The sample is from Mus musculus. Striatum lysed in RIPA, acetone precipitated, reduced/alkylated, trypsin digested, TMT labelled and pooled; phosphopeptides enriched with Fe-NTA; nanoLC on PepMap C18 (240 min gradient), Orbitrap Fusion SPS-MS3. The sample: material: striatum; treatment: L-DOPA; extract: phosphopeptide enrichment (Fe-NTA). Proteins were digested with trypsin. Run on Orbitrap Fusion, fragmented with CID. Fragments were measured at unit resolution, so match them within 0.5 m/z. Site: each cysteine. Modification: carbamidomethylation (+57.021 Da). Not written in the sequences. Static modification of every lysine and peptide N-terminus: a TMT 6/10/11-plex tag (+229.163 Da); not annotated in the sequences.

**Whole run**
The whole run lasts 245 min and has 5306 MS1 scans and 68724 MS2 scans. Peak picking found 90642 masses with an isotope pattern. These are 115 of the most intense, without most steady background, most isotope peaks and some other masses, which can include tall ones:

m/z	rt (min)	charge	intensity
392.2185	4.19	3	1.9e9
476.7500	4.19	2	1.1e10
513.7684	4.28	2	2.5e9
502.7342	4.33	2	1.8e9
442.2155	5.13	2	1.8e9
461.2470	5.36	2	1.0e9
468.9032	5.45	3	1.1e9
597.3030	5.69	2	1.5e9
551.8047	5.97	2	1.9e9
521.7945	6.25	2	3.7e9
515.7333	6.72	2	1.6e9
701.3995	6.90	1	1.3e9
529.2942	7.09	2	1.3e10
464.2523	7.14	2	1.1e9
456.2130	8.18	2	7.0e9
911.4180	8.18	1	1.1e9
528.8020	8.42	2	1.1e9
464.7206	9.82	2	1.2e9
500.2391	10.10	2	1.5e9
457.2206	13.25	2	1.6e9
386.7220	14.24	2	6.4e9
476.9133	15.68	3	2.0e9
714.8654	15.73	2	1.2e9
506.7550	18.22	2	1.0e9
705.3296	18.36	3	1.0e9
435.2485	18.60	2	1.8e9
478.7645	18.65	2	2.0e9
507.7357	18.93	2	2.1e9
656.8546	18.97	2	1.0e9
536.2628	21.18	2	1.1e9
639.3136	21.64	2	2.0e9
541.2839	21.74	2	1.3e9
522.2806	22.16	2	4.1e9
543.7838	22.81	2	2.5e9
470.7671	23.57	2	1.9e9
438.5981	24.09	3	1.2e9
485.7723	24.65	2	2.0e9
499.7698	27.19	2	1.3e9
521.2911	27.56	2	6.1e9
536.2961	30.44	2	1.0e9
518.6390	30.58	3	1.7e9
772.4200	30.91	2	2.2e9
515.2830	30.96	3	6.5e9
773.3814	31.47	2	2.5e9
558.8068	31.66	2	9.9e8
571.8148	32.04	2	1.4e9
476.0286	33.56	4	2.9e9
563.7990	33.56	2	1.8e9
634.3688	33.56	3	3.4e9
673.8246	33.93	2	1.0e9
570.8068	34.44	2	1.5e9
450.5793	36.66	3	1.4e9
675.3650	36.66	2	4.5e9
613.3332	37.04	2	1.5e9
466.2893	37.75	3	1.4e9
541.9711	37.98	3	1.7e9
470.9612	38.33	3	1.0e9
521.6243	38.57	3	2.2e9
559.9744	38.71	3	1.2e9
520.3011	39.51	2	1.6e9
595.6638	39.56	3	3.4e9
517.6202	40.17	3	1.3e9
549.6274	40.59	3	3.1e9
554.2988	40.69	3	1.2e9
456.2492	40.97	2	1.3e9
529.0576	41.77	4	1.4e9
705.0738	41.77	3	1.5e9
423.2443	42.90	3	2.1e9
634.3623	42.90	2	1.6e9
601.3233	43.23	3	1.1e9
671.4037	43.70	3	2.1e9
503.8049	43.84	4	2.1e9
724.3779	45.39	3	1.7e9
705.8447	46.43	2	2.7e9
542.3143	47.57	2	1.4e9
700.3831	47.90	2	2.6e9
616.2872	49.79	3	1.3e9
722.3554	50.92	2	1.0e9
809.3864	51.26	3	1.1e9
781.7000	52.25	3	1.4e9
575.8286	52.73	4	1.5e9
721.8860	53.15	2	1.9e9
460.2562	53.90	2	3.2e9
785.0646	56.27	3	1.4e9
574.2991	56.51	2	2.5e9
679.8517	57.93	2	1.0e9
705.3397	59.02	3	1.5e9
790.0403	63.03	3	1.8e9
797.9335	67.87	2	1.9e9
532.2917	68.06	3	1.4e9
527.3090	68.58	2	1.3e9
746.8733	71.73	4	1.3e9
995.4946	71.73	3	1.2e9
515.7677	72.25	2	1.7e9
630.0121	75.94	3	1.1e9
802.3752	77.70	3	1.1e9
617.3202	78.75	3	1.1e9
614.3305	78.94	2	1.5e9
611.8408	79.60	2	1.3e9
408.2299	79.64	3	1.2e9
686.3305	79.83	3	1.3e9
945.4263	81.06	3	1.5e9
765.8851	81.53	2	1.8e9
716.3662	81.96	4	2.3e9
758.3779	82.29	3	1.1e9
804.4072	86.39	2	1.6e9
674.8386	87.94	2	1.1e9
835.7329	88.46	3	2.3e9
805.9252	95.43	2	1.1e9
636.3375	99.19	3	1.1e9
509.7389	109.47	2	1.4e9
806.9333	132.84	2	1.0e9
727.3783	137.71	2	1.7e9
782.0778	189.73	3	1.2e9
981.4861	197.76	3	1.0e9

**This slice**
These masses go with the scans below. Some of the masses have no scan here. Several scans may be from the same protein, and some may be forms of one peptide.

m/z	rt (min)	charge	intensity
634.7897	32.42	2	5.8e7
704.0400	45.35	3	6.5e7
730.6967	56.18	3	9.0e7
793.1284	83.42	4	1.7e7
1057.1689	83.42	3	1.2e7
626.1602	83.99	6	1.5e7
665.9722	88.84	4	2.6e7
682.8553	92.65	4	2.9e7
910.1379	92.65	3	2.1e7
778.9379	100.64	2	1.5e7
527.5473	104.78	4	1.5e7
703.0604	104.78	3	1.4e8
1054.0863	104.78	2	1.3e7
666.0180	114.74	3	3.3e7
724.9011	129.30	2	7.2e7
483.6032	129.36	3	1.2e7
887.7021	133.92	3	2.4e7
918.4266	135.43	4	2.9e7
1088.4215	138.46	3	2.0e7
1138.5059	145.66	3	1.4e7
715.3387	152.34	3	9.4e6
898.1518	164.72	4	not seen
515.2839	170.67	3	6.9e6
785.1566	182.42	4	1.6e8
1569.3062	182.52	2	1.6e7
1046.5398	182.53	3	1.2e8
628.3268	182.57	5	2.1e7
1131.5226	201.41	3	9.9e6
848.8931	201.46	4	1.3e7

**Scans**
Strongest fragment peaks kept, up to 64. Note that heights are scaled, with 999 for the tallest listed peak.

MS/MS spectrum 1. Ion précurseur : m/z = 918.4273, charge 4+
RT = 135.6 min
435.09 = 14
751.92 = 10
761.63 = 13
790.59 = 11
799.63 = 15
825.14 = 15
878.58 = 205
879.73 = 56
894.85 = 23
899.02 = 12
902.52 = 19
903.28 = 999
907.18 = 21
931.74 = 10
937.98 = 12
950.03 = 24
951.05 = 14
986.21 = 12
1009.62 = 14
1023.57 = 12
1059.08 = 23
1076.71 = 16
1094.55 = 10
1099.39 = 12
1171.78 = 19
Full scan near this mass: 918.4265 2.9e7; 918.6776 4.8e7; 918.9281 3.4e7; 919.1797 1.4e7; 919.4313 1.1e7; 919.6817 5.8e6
Interpreted peaks: none
Likeliest peptide: GDMSDEDDENEFFDAPEIITM[+15.9949]PENLGHK with an M+1 precursor (confidence 0.30); or GDM[+15.9949]SDEDDENEFFDAPEIITMPENLGHK with an M+1 precursor (confidence 0.20)

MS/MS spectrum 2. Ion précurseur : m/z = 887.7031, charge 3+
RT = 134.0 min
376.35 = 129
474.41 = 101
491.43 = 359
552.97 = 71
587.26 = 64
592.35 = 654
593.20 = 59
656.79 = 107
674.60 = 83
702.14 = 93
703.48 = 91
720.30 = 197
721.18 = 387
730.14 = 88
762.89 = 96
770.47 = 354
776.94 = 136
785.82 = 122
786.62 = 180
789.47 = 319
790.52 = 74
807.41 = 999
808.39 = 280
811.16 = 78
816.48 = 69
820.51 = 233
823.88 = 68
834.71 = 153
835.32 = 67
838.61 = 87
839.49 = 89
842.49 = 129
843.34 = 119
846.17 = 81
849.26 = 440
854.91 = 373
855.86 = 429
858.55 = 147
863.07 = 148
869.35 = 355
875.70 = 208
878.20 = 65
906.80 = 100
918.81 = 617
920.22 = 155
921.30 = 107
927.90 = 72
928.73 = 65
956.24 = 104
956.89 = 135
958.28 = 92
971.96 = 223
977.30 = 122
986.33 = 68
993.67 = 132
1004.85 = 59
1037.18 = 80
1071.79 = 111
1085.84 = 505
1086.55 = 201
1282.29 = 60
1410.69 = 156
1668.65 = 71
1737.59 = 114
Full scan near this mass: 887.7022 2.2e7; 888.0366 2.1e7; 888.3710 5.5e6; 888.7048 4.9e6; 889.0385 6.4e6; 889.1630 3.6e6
Interpreted peaks: 376.35 (y1) | 491.43 (y2) | 592.35 (y3) | 720.30 (y4) | 807.41 (y5) | 993.67 (y7) | 474.41 (b2) | 956.24 (b6) | 1410.69 (b10) | 770.47 (b11^2+) | 1668.65 (b12) | 834.71 (b12^2+) | 878.20 (b13^2+) | 927.90 (b14^2+) | 1085.84 (b17^2+) | 789.47 (y5-H2O) | 858.55 (b6-H3PO4) | 656.79 (b10-H3PO4^2+) | 721.18 (b11-H3PO4^2+) | 785.82 (b12-H3PO4^2+) | 1737.59 (b13-H2O) | 869.35 (b13-H2O^2+) | 918.81 (b14-H2O^2+) | 986.33 (b16-H3PO4^2+) | 1037.18 (b17-H3PO4^2+) | 703.48 (y4-NH3 or y11-H2O^2+) | 854.91 (precursor-H3PO4^3+) | 593.20 (y3 iso1) | 790.52 (y5-H2O iso1) | 808.39 (y5 iso1)
Likeliest peptide: MLAES[+79.9663]DDS[+79.9663]GDEESVSQTDK (confidence 0.99)

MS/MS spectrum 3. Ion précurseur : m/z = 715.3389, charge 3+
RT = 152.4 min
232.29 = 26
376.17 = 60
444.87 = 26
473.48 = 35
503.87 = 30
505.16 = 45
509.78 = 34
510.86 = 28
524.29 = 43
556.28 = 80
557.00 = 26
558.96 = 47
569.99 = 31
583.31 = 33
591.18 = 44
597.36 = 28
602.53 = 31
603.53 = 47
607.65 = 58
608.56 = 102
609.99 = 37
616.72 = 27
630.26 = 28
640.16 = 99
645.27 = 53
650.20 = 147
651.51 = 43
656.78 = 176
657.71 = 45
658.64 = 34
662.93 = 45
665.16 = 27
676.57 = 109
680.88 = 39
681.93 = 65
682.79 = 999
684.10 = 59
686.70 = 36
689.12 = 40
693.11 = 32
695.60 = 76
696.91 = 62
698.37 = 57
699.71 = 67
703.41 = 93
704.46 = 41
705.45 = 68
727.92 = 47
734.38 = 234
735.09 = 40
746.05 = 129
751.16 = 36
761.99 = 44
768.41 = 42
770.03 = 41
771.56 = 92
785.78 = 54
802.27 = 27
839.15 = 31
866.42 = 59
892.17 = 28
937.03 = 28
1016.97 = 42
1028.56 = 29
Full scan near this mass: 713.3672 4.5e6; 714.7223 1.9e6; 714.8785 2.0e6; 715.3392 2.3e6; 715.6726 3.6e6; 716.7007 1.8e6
Interpreted peaks: 524.29 (y4) | 734.38 (y6) | 1028.56 (y8) | 583.31 (y9^2+) | 640.16 (y10^2+) | 746.05 (y12^2+) | 866.42 (b6) | 556.28 (b4-H3PO4) | 768.41 (b6-H3PO4) | 509.78 (b8-H3PO4^2+) | 656.78 (b10-H3PO4^2+) | 705.45 (b11-H3PO4^2+) | 761.99 (b12-H3PO4^2+) | 682.79 (precursor-H3PO4^3+)
Likeliest peptide: SAVS[+79.9663]PDLHIT[+79.9663]PIYEGR (confidence 0.80); or S[+79.9663]AVSPDLHIT[+79.9663]PIYEGR (confidence 0.15)

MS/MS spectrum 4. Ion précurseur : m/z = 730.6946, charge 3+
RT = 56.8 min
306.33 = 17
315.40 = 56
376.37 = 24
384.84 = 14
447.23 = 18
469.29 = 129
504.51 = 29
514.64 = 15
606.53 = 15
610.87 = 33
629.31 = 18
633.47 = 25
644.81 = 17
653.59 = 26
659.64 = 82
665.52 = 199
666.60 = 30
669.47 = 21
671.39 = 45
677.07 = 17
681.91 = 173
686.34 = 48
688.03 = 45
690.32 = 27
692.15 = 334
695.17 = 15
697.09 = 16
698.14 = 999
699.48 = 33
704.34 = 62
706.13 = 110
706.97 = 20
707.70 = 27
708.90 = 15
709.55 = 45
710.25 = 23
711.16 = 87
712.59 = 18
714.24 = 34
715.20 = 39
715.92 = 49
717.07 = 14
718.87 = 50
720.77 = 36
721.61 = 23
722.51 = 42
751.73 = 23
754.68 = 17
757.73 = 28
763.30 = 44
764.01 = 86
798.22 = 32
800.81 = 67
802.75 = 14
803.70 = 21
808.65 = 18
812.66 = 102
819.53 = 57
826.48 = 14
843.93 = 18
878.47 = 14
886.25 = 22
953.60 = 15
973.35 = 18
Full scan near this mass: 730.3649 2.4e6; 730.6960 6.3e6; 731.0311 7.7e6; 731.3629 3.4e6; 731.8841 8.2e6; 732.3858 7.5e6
Interpreted peaks: 764.01 (y12^2+) | 812.66 (y13^2+) | 610.87 (b10^2+) | 699.48 (y4-NH3) | 671.39 (y11-H3PO4^2+) | 469.29 (b3-H3PO4) | 698.14 (precursor-H3PO4^3+)
Likeliest peptide: VAS[+79.9663]PSQGQVGS[+79.9663]SSPKR (confidence 0.40); or VAS[+79.9663]PSQGQVGSSS[+79.9663]PKR (confidence 0.35); or VAS[+79.9663]PSQGQVGSS[+79.9663]SPKR (confidence 0.10)

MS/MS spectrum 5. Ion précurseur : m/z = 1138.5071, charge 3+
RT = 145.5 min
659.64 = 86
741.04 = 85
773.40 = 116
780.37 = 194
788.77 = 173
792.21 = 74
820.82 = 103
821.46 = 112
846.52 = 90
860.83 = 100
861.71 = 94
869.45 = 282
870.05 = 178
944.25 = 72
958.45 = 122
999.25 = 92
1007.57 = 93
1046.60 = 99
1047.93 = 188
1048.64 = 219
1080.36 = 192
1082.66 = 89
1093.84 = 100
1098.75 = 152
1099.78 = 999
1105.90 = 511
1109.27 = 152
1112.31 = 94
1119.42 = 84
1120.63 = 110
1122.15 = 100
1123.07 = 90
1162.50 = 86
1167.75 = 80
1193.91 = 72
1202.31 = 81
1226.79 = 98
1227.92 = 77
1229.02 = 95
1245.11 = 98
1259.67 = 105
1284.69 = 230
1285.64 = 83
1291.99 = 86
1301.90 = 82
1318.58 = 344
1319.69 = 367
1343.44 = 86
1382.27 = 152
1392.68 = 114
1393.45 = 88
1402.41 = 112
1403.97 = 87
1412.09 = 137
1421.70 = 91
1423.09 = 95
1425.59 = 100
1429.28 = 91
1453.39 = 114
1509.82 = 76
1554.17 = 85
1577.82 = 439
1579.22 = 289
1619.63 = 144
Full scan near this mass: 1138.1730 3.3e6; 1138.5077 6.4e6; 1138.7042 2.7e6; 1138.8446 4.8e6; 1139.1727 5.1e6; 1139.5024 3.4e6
Interpreted peaks: 792.21 (y7) | 1318.58 (y12) | 820.82 (y15^2+) | 869.45 (y16^2+) | 1093.84 (y20^2+) | 1080.36 (b8) | 1284.69 (b10) | 1421.70 (b11) | 1619.63 (b28^2+) | 1392.68 (y26-H3PO4^2+) | 773.40 (b5-H2O) | 1577.82 (b13-H3PO4) | 999.25 (b17-H3PO4^2+) | 1047.93 (b17^2+ or b18-H3PO4^2+) | 1105.90 (precursor-H3PO4^3+) | 1285.64 (b10 iso1)
Likeliest peptide: SLTEMSSDFGHSS[+79.9663]PPPQPPSMNSLSSENR with an M+1 precursor (confidence 0.70); or SLTEMSSDFGHS[+79.9663]SPPPQPPSMNSLSSENR with an M+1 precursor (confidence 0.20)

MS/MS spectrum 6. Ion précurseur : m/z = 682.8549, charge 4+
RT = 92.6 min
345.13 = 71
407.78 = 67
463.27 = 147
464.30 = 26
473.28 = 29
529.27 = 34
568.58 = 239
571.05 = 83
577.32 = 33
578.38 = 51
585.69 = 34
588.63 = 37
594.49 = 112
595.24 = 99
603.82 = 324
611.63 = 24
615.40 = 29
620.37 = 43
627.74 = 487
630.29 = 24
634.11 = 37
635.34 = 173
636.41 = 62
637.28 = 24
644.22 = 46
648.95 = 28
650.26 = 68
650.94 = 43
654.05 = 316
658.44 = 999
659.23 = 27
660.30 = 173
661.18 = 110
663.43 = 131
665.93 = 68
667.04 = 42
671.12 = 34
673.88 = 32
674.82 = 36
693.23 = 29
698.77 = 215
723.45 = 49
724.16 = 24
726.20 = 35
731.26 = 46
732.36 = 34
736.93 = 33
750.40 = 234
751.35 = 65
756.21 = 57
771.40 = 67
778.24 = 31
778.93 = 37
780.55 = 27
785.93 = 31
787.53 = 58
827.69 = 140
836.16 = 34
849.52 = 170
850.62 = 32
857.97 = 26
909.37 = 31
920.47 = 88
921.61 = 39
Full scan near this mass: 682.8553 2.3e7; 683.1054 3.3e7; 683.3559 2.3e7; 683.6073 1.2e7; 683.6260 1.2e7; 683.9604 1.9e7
Interpreted peaks: 463.27 (y2) | 578.38 (y3) | 635.34 (y4) | 750.40 (y5) | 849.52 (y6) | 920.47 (y7) | 603.82 (b12^3+) | 698.77 (b15^3+) | 787.53 (b11-H3PO4^2+) | 827.69 (b11-H2O^2+) | 627.74 (b14-H3PO4^3+ or b13^3+) | 660.30 (y10-H2O^2+ or b14^3+) | 658.44 (precursor-H3PO4^4+) | 464.30 (y2 iso1) | 636.41 (y4 iso1) | 751.35 (y5 iso1) | 850.62 (y6 iso1) | 921.61 (y7 iso1)
Likeliest peptide: SAKSEESLTS[+79.9663]LHAVDGDSK (confidence 0.50); or SAKS[+79.9663]EESLTSLHAVDGDSK (confidence 0.15); or SAKSEES[+79.9663]LTSLHAVDGDSK (confidence 0.10); or SAKSEESLT[+79.9663]SLHAVDGDSK (confidence 0.10)

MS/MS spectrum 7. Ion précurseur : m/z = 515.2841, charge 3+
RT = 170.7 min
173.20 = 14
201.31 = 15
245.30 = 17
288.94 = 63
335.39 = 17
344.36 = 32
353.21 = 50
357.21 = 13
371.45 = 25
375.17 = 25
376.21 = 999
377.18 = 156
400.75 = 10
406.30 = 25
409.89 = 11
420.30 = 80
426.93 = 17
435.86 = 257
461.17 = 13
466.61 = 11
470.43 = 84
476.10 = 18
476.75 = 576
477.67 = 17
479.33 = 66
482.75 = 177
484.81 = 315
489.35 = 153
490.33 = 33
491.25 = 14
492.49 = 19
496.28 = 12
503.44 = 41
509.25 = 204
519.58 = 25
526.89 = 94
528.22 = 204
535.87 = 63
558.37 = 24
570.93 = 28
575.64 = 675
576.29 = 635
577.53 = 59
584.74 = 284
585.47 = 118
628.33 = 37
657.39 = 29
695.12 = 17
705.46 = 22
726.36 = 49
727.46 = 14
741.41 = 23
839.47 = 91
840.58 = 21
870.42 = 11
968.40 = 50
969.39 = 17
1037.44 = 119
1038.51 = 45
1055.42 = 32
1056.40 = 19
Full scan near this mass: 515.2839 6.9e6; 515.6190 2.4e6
Interpreted peaks: 376.21 (y1) | 489.35 (y2) | 576.29 (y3) | 705.46 (y4) | 353.21 (y4^2+) | 726.36 (b4) | 839.47 (b5) | 420.30 (b5^2+) | 968.40 (b6) | 484.81 (b6^2+) | 1055.42 (b7) | 528.22 (b7^2+) | 584.74 (b8^2+) | 558.37 (y3-H2O) | 344.36 (y4-H2O^2+) | 628.33 (b4-H3PO4) | 741.41 (b5-H3PO4) | 371.45 (b5-H3PO4^2+) | 870.42 (b6-H3PO4) | 435.86 (b6-H3PO4^2+) | 1037.44 (b7-H2O) | 479.33 (b7-H3PO4^2+) | 535.87 (b8-H3PO4^2+) | 575.64 (b8-H2O^2+) | 482.75 (precursor-H3PO4^3+) | 377.18 (y1 iso1) | 490.33 (y2 iso1) | 727.46 (b4 iso1) | 840.58 (b5 iso1) | 969.39 (b6 iso1) | 1038.51 (b7-H2O iso1) | 1056.40 (b7 iso1)
Likeliest peptide: SLS[+79.9663]ELESLK (confidence 0.70); or S[+79.9663]LSELESLK (confidence 0.30)

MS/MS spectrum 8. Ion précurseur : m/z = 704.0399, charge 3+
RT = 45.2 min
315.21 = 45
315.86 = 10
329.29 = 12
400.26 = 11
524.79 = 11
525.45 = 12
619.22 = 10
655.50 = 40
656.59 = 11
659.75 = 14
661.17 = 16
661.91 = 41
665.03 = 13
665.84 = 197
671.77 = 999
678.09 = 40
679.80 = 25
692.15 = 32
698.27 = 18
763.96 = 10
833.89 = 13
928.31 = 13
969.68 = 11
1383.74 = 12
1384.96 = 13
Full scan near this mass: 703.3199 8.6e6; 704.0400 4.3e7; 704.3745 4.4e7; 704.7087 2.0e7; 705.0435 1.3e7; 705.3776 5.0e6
Interpreted peaks: 315.21 (y3^2+) | 329.29 (b1) | 1383.74 (b13-H3PO4) | 692.15 (b13-H3PO4^2+) | 671.77 (precursor-H3PO4^3+)
Likeliest peptide: VASPSQGQVGSSS[+79.9663]PKR (confidence 0.75); or VASPSQGQVGS[+79.9663]SSPKR (confidence 0.05); or VASPSQGQVGSS[+79.9663]SPKR (confidence 0.05)

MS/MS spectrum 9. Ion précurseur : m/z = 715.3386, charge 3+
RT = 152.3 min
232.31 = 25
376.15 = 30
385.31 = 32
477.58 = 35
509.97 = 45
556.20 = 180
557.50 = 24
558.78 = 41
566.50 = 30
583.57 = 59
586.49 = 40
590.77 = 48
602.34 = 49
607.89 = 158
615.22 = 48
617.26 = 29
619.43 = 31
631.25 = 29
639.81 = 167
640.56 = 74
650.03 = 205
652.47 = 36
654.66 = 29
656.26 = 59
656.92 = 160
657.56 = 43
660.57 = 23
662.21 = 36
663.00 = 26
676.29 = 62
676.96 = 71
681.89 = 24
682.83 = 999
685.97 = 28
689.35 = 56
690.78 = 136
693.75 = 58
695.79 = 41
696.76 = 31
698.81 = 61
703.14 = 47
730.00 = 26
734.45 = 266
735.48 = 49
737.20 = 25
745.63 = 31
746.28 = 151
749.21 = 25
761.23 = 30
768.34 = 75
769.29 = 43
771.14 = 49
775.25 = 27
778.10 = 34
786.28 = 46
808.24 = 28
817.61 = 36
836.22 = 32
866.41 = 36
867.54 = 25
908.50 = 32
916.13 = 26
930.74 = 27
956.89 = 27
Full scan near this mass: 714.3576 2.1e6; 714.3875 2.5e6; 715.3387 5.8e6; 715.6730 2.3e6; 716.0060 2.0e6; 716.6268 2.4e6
Interpreted peaks: 734.45 (y6) | 639.81 (y10^2+) | 746.28 (y12^2+) | 866.41 (b6) | 556.20 (b4-H3PO4) | 768.34 (b6-H3PO4) | 509.97 (b8-H3PO4^2+) | 566.50 (b9-H3PO4^2+) | 656.92 (b10-H3PO4^2+) | 682.83 (precursor-H3PO4^3+) | 735.48 (y6 iso1) | 769.29 (b6-H3PO4 iso1) | 867.54 (b6 iso1)
Likeliest peptide: SAVS[+79.9663]PDLHIT[+79.9663]PIYEGR (confidence 0.80); or S[+79.9663]AVSPDLHIT[+79.9663]PIYEGR (confidence 0.10)

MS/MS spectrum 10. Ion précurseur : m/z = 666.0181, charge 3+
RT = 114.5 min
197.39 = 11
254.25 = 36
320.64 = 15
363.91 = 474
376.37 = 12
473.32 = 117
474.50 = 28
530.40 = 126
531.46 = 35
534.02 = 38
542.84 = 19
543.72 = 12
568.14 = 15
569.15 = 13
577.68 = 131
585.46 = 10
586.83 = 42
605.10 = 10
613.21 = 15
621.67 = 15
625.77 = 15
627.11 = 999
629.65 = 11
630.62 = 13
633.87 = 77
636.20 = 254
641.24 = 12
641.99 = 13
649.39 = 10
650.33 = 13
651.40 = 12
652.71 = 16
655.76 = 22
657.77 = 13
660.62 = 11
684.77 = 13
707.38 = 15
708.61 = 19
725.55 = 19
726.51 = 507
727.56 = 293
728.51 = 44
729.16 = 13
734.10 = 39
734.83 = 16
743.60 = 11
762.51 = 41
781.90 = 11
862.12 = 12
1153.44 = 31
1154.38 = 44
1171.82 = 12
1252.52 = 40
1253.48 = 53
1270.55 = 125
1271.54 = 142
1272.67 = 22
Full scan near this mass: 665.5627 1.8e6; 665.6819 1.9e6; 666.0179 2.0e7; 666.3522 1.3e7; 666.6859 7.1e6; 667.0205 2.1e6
Interpreted peaks: 473.32 (y2) | 530.40 (y3) | 726.51 (y5) | 363.91 (y5^2+) | 1270.55 (b10) | 636.20 (b10^2+) | 734.10 (b12^2+) | 655.76 (y11-H3PO4^2+) | 534.02 (b8-H2O^2+) | 1153.44 (b9-H2O) | 1252.52 (b10-H2O) | 627.11 (b10-H2O^2+) | 577.68 (b9-H2O^2+ or b9-NH3^2+) | 474.50 (y2 iso1) | 531.46 (y3 iso1) | 727.56 (y5 iso1)
Likeliest peptide: SAAESIS[+79.9663]ESVPVGPK (confidence 0.55); or SAAES[+79.9663]ISESVPVGPK (confidence 0.40)

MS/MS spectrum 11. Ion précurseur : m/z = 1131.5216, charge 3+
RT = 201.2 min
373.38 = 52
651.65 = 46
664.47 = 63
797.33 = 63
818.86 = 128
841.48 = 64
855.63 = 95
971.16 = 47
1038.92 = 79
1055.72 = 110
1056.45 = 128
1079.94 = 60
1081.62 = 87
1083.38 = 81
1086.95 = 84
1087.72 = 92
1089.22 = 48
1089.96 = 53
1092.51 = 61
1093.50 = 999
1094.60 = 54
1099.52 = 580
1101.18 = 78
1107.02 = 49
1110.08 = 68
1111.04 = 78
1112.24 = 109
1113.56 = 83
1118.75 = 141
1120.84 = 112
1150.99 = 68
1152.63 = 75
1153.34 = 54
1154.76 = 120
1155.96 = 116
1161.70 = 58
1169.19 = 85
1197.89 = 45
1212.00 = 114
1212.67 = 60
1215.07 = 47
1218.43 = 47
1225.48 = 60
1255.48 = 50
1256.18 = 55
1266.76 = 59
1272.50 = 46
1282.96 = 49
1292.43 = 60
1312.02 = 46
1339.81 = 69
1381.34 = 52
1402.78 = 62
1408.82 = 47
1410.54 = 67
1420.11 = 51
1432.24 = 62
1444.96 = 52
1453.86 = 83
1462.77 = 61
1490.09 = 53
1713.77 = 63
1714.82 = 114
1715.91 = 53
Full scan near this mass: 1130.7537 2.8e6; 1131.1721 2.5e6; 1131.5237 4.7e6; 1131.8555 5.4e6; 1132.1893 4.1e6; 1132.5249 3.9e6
Interpreted peaks: 373.38 (y3) | 797.33 (y7) | 1120.84 (y21^2+) | 664.47 (b4) | 1152.63 (b8) | 1713.77 (b13) | 1055.72 (b17^2+) | 1154.76 (b19^2+) | 1212.00 (b20^2+) | 1112.24 (y21-H2O^2+)
Likeliest peptide: SSLFPFEDAFLDDSHGDQALSSGLSS[+79.9663]PTR (confidence 0.60); or SSLFPFEDAFLDDSHGDQALSSGLS[+79.9663]SPTR (confidence 0.15); or SSLFPFEDAFLDDSHGDQALSS[+79.9663]GLSSPTR (confidence 0.05)

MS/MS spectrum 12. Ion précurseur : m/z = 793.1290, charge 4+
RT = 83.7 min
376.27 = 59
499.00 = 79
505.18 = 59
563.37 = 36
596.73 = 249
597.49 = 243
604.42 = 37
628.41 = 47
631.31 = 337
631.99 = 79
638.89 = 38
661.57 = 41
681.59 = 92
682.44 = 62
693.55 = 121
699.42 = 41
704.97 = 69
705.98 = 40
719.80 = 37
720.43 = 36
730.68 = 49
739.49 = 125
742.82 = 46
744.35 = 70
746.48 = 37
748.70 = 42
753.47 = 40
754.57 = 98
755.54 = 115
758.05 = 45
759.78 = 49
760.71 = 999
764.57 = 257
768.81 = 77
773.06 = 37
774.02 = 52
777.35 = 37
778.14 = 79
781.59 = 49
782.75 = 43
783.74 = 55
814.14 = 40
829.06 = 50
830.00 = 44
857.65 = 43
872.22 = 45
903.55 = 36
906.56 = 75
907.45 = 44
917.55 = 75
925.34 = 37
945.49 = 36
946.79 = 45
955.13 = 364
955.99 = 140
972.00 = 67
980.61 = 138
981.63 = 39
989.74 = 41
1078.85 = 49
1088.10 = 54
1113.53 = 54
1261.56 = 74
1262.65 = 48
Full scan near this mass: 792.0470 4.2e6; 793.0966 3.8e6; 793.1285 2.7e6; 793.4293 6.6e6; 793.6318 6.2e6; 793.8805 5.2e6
Interpreted peaks: 376.27 (y1) | 505.18 (y2) | 596.73 (y8^2+) | 955.13 (y16^2+) | 945.49 (b8) | 1261.56 (b11) | 631.31 (b11^2+) | 980.61 (b19-H2O^2+) | 1262.65 (b11 iso1)
Likeliest peptide: DAEAGGSQSQTPGSTASSEPVS[+79.9663]PVQEK (confidence 0.98)

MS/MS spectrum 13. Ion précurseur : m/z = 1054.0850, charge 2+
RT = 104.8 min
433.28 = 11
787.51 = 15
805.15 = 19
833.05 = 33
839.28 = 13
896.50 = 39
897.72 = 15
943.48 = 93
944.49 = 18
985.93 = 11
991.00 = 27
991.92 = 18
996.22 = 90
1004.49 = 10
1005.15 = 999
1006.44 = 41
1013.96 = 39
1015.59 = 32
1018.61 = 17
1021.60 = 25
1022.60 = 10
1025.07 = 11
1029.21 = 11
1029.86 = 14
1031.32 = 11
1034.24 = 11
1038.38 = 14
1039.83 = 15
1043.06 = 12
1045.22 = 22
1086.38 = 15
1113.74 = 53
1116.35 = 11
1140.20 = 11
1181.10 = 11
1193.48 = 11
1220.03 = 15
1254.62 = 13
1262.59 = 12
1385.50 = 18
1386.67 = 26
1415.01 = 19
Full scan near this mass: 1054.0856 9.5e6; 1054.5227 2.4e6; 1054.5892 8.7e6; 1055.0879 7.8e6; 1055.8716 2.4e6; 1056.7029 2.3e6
Interpreted peaks: 1113.74 (y8) | 896.50 (b6-H3PO4) | 1005.15 (precursor-H3PO4^2+) | 1045.22 (precursor-H2O^2+)
Likeliest peptide: DVINRS[+79.9663]PTQLQLGK (confidence 0.85)

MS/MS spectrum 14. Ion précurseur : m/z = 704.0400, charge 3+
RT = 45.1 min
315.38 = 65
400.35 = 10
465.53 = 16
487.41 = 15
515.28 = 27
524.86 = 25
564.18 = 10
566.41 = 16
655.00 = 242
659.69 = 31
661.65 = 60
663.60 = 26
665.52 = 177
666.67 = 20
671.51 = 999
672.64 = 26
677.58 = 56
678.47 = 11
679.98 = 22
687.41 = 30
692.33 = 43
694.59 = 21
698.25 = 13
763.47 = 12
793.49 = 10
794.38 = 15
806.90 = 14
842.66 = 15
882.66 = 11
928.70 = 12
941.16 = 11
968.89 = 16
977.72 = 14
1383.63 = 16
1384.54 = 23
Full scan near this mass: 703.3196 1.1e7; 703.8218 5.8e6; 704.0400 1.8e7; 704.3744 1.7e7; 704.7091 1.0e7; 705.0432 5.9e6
Interpreted peaks: 315.38 (y3^2+) | 1383.63 (b13-H3PO4) | 692.33 (b13-H3PO4^2+) | 671.51 (precursor-H3PO4^3+)
Likeliest peptide: VASPSQGQVGSSS[+79.9663]PKR (confidence 0.80); or VASPSQGQVGS[+79.9663]SSPKR (confidence 0.05); or VASPSQGQVGSS[+79.9663]SPKR (confidence 0.05)

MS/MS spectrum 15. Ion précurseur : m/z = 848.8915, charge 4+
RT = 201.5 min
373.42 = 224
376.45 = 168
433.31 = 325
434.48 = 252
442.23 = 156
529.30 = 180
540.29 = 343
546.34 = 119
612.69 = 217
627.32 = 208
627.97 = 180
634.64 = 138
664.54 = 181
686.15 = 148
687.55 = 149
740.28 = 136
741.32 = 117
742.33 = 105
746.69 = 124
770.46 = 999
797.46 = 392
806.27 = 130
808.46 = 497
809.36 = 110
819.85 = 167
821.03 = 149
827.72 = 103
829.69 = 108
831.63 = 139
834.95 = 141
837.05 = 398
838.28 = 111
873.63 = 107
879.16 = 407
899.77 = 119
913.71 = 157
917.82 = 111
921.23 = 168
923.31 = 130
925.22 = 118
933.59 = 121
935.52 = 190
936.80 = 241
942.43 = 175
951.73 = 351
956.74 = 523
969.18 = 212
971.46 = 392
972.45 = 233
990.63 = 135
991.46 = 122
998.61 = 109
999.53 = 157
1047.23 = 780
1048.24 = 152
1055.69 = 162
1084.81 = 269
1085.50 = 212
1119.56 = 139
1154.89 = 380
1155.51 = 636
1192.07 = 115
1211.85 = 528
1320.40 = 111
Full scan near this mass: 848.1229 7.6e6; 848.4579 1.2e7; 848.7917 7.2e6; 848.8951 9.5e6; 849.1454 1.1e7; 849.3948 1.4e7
Interpreted peaks: 373.42 (y3) | 540.29 (y4) | 627.32 (y5) | 740.28 (y6) | 797.46 (y7) | 971.46 (y9) | 1085.50 (y20^2+) | 664.54 (b4) | 1055.69 (b17^2+) | 1119.56 (b18^2+) | 1154.89 (b19^2+) | 1211.85 (b20^2+) | 442.23 (y4-H3PO4) | 873.63 (y9-H3PO4) | 529.30 (y5-H3PO4 or y11-H3PO4^2+) | 972.45 (y9 iso1)
Likeliest peptide: SSLFPFEDAFLDDSHGDQALSSGLSS[+79.9663]PTR (confidence 0.80); or SSLFPFEDAFLDDSHGDQALSSGLS[+79.9663]SPTR (confidence 0.05)

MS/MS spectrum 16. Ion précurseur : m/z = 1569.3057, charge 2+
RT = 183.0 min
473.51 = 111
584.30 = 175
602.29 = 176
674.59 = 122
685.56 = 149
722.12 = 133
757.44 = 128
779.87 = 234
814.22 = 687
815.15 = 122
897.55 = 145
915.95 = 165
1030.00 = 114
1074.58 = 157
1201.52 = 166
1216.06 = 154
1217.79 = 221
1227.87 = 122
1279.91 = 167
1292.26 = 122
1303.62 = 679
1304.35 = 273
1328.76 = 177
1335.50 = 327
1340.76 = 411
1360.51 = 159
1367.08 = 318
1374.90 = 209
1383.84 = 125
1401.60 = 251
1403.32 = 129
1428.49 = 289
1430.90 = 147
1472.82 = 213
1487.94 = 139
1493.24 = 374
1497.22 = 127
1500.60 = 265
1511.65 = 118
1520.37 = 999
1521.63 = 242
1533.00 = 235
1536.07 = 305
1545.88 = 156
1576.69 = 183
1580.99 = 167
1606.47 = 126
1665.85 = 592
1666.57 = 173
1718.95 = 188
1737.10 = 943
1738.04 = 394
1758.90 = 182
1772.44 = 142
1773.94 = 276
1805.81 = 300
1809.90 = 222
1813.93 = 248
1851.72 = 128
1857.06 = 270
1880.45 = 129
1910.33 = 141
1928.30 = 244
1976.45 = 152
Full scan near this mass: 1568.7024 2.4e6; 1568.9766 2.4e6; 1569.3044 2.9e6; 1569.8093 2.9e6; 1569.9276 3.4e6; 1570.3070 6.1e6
Interpreted peaks: 473.51 (y2) | 602.29 (y3) | 814.22 (y5) | 1401.60 (y10) | 1472.82 (y11) | 1340.76 (b11) | 1665.85 (b14) | 1737.10 (b15) | 584.30 (y3-H2O) | 897.55 (y6-H3PO4) | 1303.62 (y10-H3PO4) | 1374.90 (y11-H3PO4) | 1487.94 (y12-H3PO4) | 1718.95 (b15-H2O) | 1520.37 (precursor-H3PO4^2+) | 815.15 (y5 iso1) | 1738.04 (b15 iso1)
Likeliest peptide: GTGLQPGEEELPDIAPPLVT[+79.9663]PDEPK (confidence 0.90)

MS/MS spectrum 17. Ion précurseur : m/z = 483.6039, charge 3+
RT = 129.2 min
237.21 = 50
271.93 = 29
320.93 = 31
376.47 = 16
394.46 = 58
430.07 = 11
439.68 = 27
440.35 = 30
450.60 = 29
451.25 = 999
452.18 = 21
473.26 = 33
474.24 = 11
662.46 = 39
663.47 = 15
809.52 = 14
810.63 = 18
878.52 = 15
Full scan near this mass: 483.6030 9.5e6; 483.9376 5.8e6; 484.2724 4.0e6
Interpreted peaks: 473.26 (y2) | 237.21 (y2^2+) | 320.93 (y3^2+) | 394.46 (y4^2+) | 662.46 (b4) | 809.52 (b5) | 271.93 (y3-H3PO4^2+) | 878.52 (b6-H3PO4) | 439.68 (b6-H3PO4^2+) | 451.25 (precursor-H3PO4^3+) | 474.24 (y2 iso1) | 663.47 (b4 iso1)
Likeliest peptide: VVYAFS[+79.9663]PK (confidence 0.99)

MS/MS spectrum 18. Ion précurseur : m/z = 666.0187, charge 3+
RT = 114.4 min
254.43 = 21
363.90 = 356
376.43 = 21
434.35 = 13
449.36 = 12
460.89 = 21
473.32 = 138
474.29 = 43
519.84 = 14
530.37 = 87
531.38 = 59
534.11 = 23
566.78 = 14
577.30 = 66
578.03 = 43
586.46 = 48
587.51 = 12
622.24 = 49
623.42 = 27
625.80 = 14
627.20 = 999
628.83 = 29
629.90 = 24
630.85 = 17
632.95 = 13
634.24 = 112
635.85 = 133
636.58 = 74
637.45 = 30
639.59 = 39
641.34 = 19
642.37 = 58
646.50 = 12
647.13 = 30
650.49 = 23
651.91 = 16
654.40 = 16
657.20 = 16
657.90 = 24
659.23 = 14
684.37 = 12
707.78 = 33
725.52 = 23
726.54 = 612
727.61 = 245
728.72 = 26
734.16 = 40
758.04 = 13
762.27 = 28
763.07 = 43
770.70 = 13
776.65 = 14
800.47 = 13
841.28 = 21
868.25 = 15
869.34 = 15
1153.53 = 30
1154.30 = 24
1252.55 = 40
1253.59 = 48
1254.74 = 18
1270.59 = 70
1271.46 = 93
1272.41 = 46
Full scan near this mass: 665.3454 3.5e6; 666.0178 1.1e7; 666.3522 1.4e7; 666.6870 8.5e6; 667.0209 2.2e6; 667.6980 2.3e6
Interpreted peaks: 376.43 (y1) | 473.32 (y2) | 530.37 (y3) | 726.54 (y5) | 363.90 (y5^2+) | 586.46 (b9^2+) | 1270.59 (b10) | 734.16 (b12^2+) | 1153.53 (b9-H2O) | 577.30 (b9-H2O^2+) | 1252.55 (b10-H2O) | 627.20 (b10-H2O^2+) | 474.29 (y2 iso1) | 727.61 (y5 iso1)
Likeliest peptide: SAAES[+79.9663]ISESVPVGPK (confidence 0.60); or SAAESIS[+79.9663]ESVPVGPK (confidence 0.25); or S[+79.9663]AAESISESVPVGPK (confidence 0.10)

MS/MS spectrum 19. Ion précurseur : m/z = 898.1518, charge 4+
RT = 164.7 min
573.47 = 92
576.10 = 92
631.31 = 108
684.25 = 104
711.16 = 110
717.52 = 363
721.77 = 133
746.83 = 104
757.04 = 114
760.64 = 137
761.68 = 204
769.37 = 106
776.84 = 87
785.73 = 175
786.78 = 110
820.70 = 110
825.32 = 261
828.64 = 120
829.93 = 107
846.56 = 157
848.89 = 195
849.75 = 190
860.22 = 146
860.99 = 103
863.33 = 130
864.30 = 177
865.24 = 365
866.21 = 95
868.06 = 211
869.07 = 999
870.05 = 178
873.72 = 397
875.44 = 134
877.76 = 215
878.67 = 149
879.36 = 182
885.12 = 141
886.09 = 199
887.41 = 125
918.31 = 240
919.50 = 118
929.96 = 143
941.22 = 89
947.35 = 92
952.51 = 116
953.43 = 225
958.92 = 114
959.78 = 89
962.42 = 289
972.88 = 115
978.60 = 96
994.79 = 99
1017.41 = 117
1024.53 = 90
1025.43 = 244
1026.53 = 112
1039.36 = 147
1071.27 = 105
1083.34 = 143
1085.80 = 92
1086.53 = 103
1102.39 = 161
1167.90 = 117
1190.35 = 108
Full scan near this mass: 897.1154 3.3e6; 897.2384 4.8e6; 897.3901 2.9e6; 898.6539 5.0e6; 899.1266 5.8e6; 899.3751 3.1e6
Interpreted peaks: 717.52 (y6) | 846.56 (y7) | 947.35 (y8) | 918.31 (y14^2+) | 873.72 (precursor-H3PO4^4+)
Likeliest peptide: MLAES[+79.9663]DDSGDEES[+79.9663]VSQTDKTELQSTLR (confidence 0.30); or MLAES[+79.9663]DDS[+79.9663]GDEESVSQTDKTELQSTLR (confidence 0.25); or MLAESDDS[+79.9663]GDEES[+79.9663]VSQTDKTELQSTLR (confidence 0.15); or MLAES[+79.9663]DDSGDEESVS[+79.9663]QTDKTELQSTLR (confidence 0.10)

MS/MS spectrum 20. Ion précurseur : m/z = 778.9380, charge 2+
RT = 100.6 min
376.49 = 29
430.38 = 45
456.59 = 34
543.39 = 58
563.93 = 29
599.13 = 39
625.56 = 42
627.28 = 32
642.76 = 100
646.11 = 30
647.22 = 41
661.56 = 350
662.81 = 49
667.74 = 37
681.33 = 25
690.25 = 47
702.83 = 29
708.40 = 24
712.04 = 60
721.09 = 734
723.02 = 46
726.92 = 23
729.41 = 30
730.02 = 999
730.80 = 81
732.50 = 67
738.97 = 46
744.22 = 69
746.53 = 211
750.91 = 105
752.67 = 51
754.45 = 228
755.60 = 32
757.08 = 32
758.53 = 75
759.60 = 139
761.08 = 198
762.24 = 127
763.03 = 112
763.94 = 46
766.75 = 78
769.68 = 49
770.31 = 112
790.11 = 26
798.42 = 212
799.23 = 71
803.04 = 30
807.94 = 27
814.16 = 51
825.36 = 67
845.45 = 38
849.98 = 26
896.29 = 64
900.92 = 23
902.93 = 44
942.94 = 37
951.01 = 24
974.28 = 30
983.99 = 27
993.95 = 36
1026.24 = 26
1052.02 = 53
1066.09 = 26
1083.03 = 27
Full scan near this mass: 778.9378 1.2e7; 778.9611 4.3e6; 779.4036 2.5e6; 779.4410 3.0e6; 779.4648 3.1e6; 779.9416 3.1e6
Interpreted peaks: 376.49 (y1) | 661.56 (y4) | 430.38 (b2) | 543.39 (b3) | 642.76 (b4) | 729.41 (b5) | 798.42 (b6-H3PO4) | 730.02 (precursor-H3PO4^2+) | 770.31 (precursor-H2O^2+) | 799.23 (b6-H3PO4 iso1)
Likeliest peptide: SLLVSS[+79.9663]PSTK (confidence 0.95)

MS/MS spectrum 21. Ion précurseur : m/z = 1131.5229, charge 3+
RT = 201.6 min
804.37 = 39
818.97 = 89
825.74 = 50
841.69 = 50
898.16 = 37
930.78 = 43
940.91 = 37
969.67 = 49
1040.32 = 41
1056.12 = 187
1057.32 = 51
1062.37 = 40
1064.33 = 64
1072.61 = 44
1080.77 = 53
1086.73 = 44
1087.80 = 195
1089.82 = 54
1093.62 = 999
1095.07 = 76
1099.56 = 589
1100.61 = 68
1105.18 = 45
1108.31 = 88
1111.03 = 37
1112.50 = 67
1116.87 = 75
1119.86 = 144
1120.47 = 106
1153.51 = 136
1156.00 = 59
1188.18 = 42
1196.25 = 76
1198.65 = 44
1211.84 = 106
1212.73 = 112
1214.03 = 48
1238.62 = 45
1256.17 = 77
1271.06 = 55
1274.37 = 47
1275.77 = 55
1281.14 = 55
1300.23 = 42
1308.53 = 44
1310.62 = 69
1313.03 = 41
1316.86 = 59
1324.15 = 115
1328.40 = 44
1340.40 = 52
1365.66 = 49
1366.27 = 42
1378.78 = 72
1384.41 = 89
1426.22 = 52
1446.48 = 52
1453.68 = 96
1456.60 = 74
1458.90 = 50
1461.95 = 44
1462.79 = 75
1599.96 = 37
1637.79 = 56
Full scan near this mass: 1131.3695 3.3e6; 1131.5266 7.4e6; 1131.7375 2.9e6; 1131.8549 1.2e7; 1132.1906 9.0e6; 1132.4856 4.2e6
Interpreted peaks: 804.37 (y8) | 1119.86 (b18^2+) | 1211.84 (b20^2+) | 1461.95 (b26-H3PO4^2+)
Likeliest peptide: SSLFPFEDAFLDDSHGDQALS[+79.9663]SGLSSPTR (confidence 0.35); or SSLFPFEDAFLDDSHGDQALSSGLSS[+79.9663]PTR (confidence 0.30); or SSLFPFEDAFLDDSHGDQALSSGLS[+79.9663]SPTR (confidence 0.10); or SSLFPFEDAFLDDSHGDQALSS[+79.9663]GLSSPTR (confidence 0.10)

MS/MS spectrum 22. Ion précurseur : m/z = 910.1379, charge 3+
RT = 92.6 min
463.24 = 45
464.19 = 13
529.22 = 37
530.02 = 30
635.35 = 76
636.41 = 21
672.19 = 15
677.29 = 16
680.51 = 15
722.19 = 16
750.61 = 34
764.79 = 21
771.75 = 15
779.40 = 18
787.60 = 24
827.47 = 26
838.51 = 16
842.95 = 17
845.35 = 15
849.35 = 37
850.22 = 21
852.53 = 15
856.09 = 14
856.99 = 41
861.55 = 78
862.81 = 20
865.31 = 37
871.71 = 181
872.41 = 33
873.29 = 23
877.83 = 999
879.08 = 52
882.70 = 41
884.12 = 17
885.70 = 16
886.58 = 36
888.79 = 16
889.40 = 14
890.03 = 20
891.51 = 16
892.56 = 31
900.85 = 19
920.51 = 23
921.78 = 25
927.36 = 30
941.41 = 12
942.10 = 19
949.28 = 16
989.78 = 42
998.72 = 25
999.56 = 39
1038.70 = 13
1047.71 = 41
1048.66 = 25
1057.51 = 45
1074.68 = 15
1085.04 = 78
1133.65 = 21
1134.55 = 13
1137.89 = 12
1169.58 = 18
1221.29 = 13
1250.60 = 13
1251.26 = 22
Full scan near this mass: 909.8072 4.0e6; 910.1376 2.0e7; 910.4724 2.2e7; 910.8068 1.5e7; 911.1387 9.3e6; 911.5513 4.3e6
Interpreted peaks: 463.24 (y2) | 635.35 (y4) | 849.35 (y6) | 920.51 (y7) | 1057.51 (y8) | 529.22 (y8^2+) | 1047.71 (b15^2+) | 1133.65 (b17^2+) | 787.60 (b11-H3PO4^2+) | 998.72 (b15-H3PO4^2+) | 1085.04 (b17-H3PO4^2+) | 877.83 (precursor-H3PO4^3+) | 464.19 (y2 iso1) | 636.41 (y4 iso1) | 850.22 (y6 iso1)
Likeliest peptide: SAKSEES[+79.9663]LTSLHAVDGDSK (confidence 0.30); or SAKSEESLTS[+79.9663]LHAVDGDSK (confidence 0.20); or SAKS[+79.9663]EESLTSLHAVDGDSK (confidence 0.20); or SAKSEESLT[+79.9663]SLHAVDGDSK (confidence 0.15)

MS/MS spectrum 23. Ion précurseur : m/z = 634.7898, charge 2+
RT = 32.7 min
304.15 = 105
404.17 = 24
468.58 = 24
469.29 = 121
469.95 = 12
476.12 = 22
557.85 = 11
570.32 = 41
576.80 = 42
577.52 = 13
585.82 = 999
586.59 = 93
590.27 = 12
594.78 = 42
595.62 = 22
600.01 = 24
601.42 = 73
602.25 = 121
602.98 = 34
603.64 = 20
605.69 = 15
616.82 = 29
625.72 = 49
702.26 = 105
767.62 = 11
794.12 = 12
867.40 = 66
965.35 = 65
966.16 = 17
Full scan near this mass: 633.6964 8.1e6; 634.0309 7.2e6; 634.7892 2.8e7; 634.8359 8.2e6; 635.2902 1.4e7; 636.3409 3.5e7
Interpreted peaks: 304.15 (y2) | 476.12 (y4) | 702.26 (y6) | 965.35 (b7) | 469.29 (b3-H3PO4) | 867.40 (b7-H3PO4) | 585.82 (precursor-H3PO4^2+) | 625.72 (precursor-H2O^2+) | 966.16 (b7 iso1)
Likeliest peptide: AVS[+79.9663]PEGDER (confidence 0.99)

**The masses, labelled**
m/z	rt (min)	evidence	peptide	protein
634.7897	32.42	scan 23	AVS[+79.9663]PEGDER	Arhgap32
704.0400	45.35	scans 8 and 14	VASPSQGQVGSSS[+79.9663]PKR (site uncertain)	Pkp4
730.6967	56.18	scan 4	VAS[+79.9663]PSQGQVGS[+79.9663]SSPKR (site uncertain)	Pkp4
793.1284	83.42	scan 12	DAEAGGSQSQTPGSTASSEPVS[+79.9663]PVQEK	Arhgap32
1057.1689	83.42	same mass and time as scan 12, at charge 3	DAEAGGSQSQTPGSTASSEPVS[+79.9663]PVQEK	Arhgap32
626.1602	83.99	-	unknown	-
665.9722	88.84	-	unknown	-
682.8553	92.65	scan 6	SAKSEESLTS[+79.9663]LHAVDGDSK (site uncertain)	Arhgap32
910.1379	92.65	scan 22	SAKSEES[+79.9663]LTSLHAVDGDSK (site uncertain)	Arhgap32
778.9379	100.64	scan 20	SLLVSS[+79.9663]PSTK	Arhgap32
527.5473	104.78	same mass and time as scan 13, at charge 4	DVINRS[+79.9663]PTQLQLGK	Arhgap32
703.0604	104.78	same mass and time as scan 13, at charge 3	DVINRS[+79.9663]PTQLQLGK	Arhgap32
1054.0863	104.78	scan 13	DVINRS[+79.9663]PTQLQLGK	Arhgap32
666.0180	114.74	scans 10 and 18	SAAES[+79.9663]ISESVPVGPK (site uncertain)	Usp5
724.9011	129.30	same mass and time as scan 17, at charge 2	VVYAFS[+79.9663]PK	Arhgap32
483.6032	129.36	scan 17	VVYAFS[+79.9663]PK	Arhgap32
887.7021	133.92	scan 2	MLAES[+79.9663]DDS[+79.9663]GDEESVSQTDK	Osbp
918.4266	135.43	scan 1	GDMSDEDDENEFFDAPEIITM[+15.9949]PENLGHK with an M+1 precursor (only a guess)	Osbp, if the peptide is right
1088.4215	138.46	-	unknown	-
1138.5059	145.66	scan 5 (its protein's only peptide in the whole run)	SLTEMSSDFGHSS[+79.9663]PPPQPPSMNSLSSENR with an M+1 precursor (site uncertain)	Cyld (rests on one peptide)
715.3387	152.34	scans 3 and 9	SAVS[+79.9663]PDLHIT[+79.9663]PIYEGR (site uncertain)	Pkp4
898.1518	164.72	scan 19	MLAES[+79.9663]DDSGDEES[+79.9663]VSQTDKTELQSTLR (only a guess)	Osbp, if the peptide is right
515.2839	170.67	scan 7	SLS[+79.9663]ELESLK (site uncertain)	Osbp
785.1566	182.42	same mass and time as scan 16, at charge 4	GTGLQPGEEELPDIAPPLVT[+79.9663]PDEPK	Usp5
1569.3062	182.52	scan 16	GTGLQPGEEELPDIAPPLVT[+79.9663]PDEPK	Usp5
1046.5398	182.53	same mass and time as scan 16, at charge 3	GTGLQPGEEELPDIAPPLVT[+79.9663]PDEPK	Usp5
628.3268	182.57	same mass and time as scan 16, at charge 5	GTGLQPGEEELPDIAPPLVT[+79.9663]PDEPK	Usp5
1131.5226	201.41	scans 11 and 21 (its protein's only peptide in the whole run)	SSLFPFEDAFLDDSHGDQALSSGLSS[+79.9663]PTR (uncertain)	Cpeb3, if the peptide is right (rests on one peptide)
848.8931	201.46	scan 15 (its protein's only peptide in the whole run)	SSLFPFEDAFLDDSHGDQALSSGLSS[+79.9663]PTR (site uncertain)	Cpeb3 (rests on one peptide)

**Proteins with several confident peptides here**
- Scans 2 and 7: 2 peptides of Oxysterol-binding protein 1 (Osbp, Q3B7Z2). These scans cover residues 184-202 and 236-244 of its 805 residues. Scans 1 and 19 may belong here too.
- Scans 3, 4, 8, 9 and 14: 2 peptides of Plakophilin-4 (Pkp4, Q68FH0). These scans cover residues 324-339 and 402-417 of its 1190 residues.
- Scans 6, 12, 13, 17, 20, 22 and 23: 6 peptides of Rho GTPase-activating protein 32 (Arhgap32, Q811P8). These scans cover residues 587-596, 703-721, 835-861, 887-894, 947-960 and 1821-1829 of its 2089 residues.
- Scans 10, 16 and 18: 2 peptides of Ubiquitin carboxyl-terminal hydrolase 5 (Usp5, P56399). These scans cover residues 604-628 and 779-793 of its 858 residues.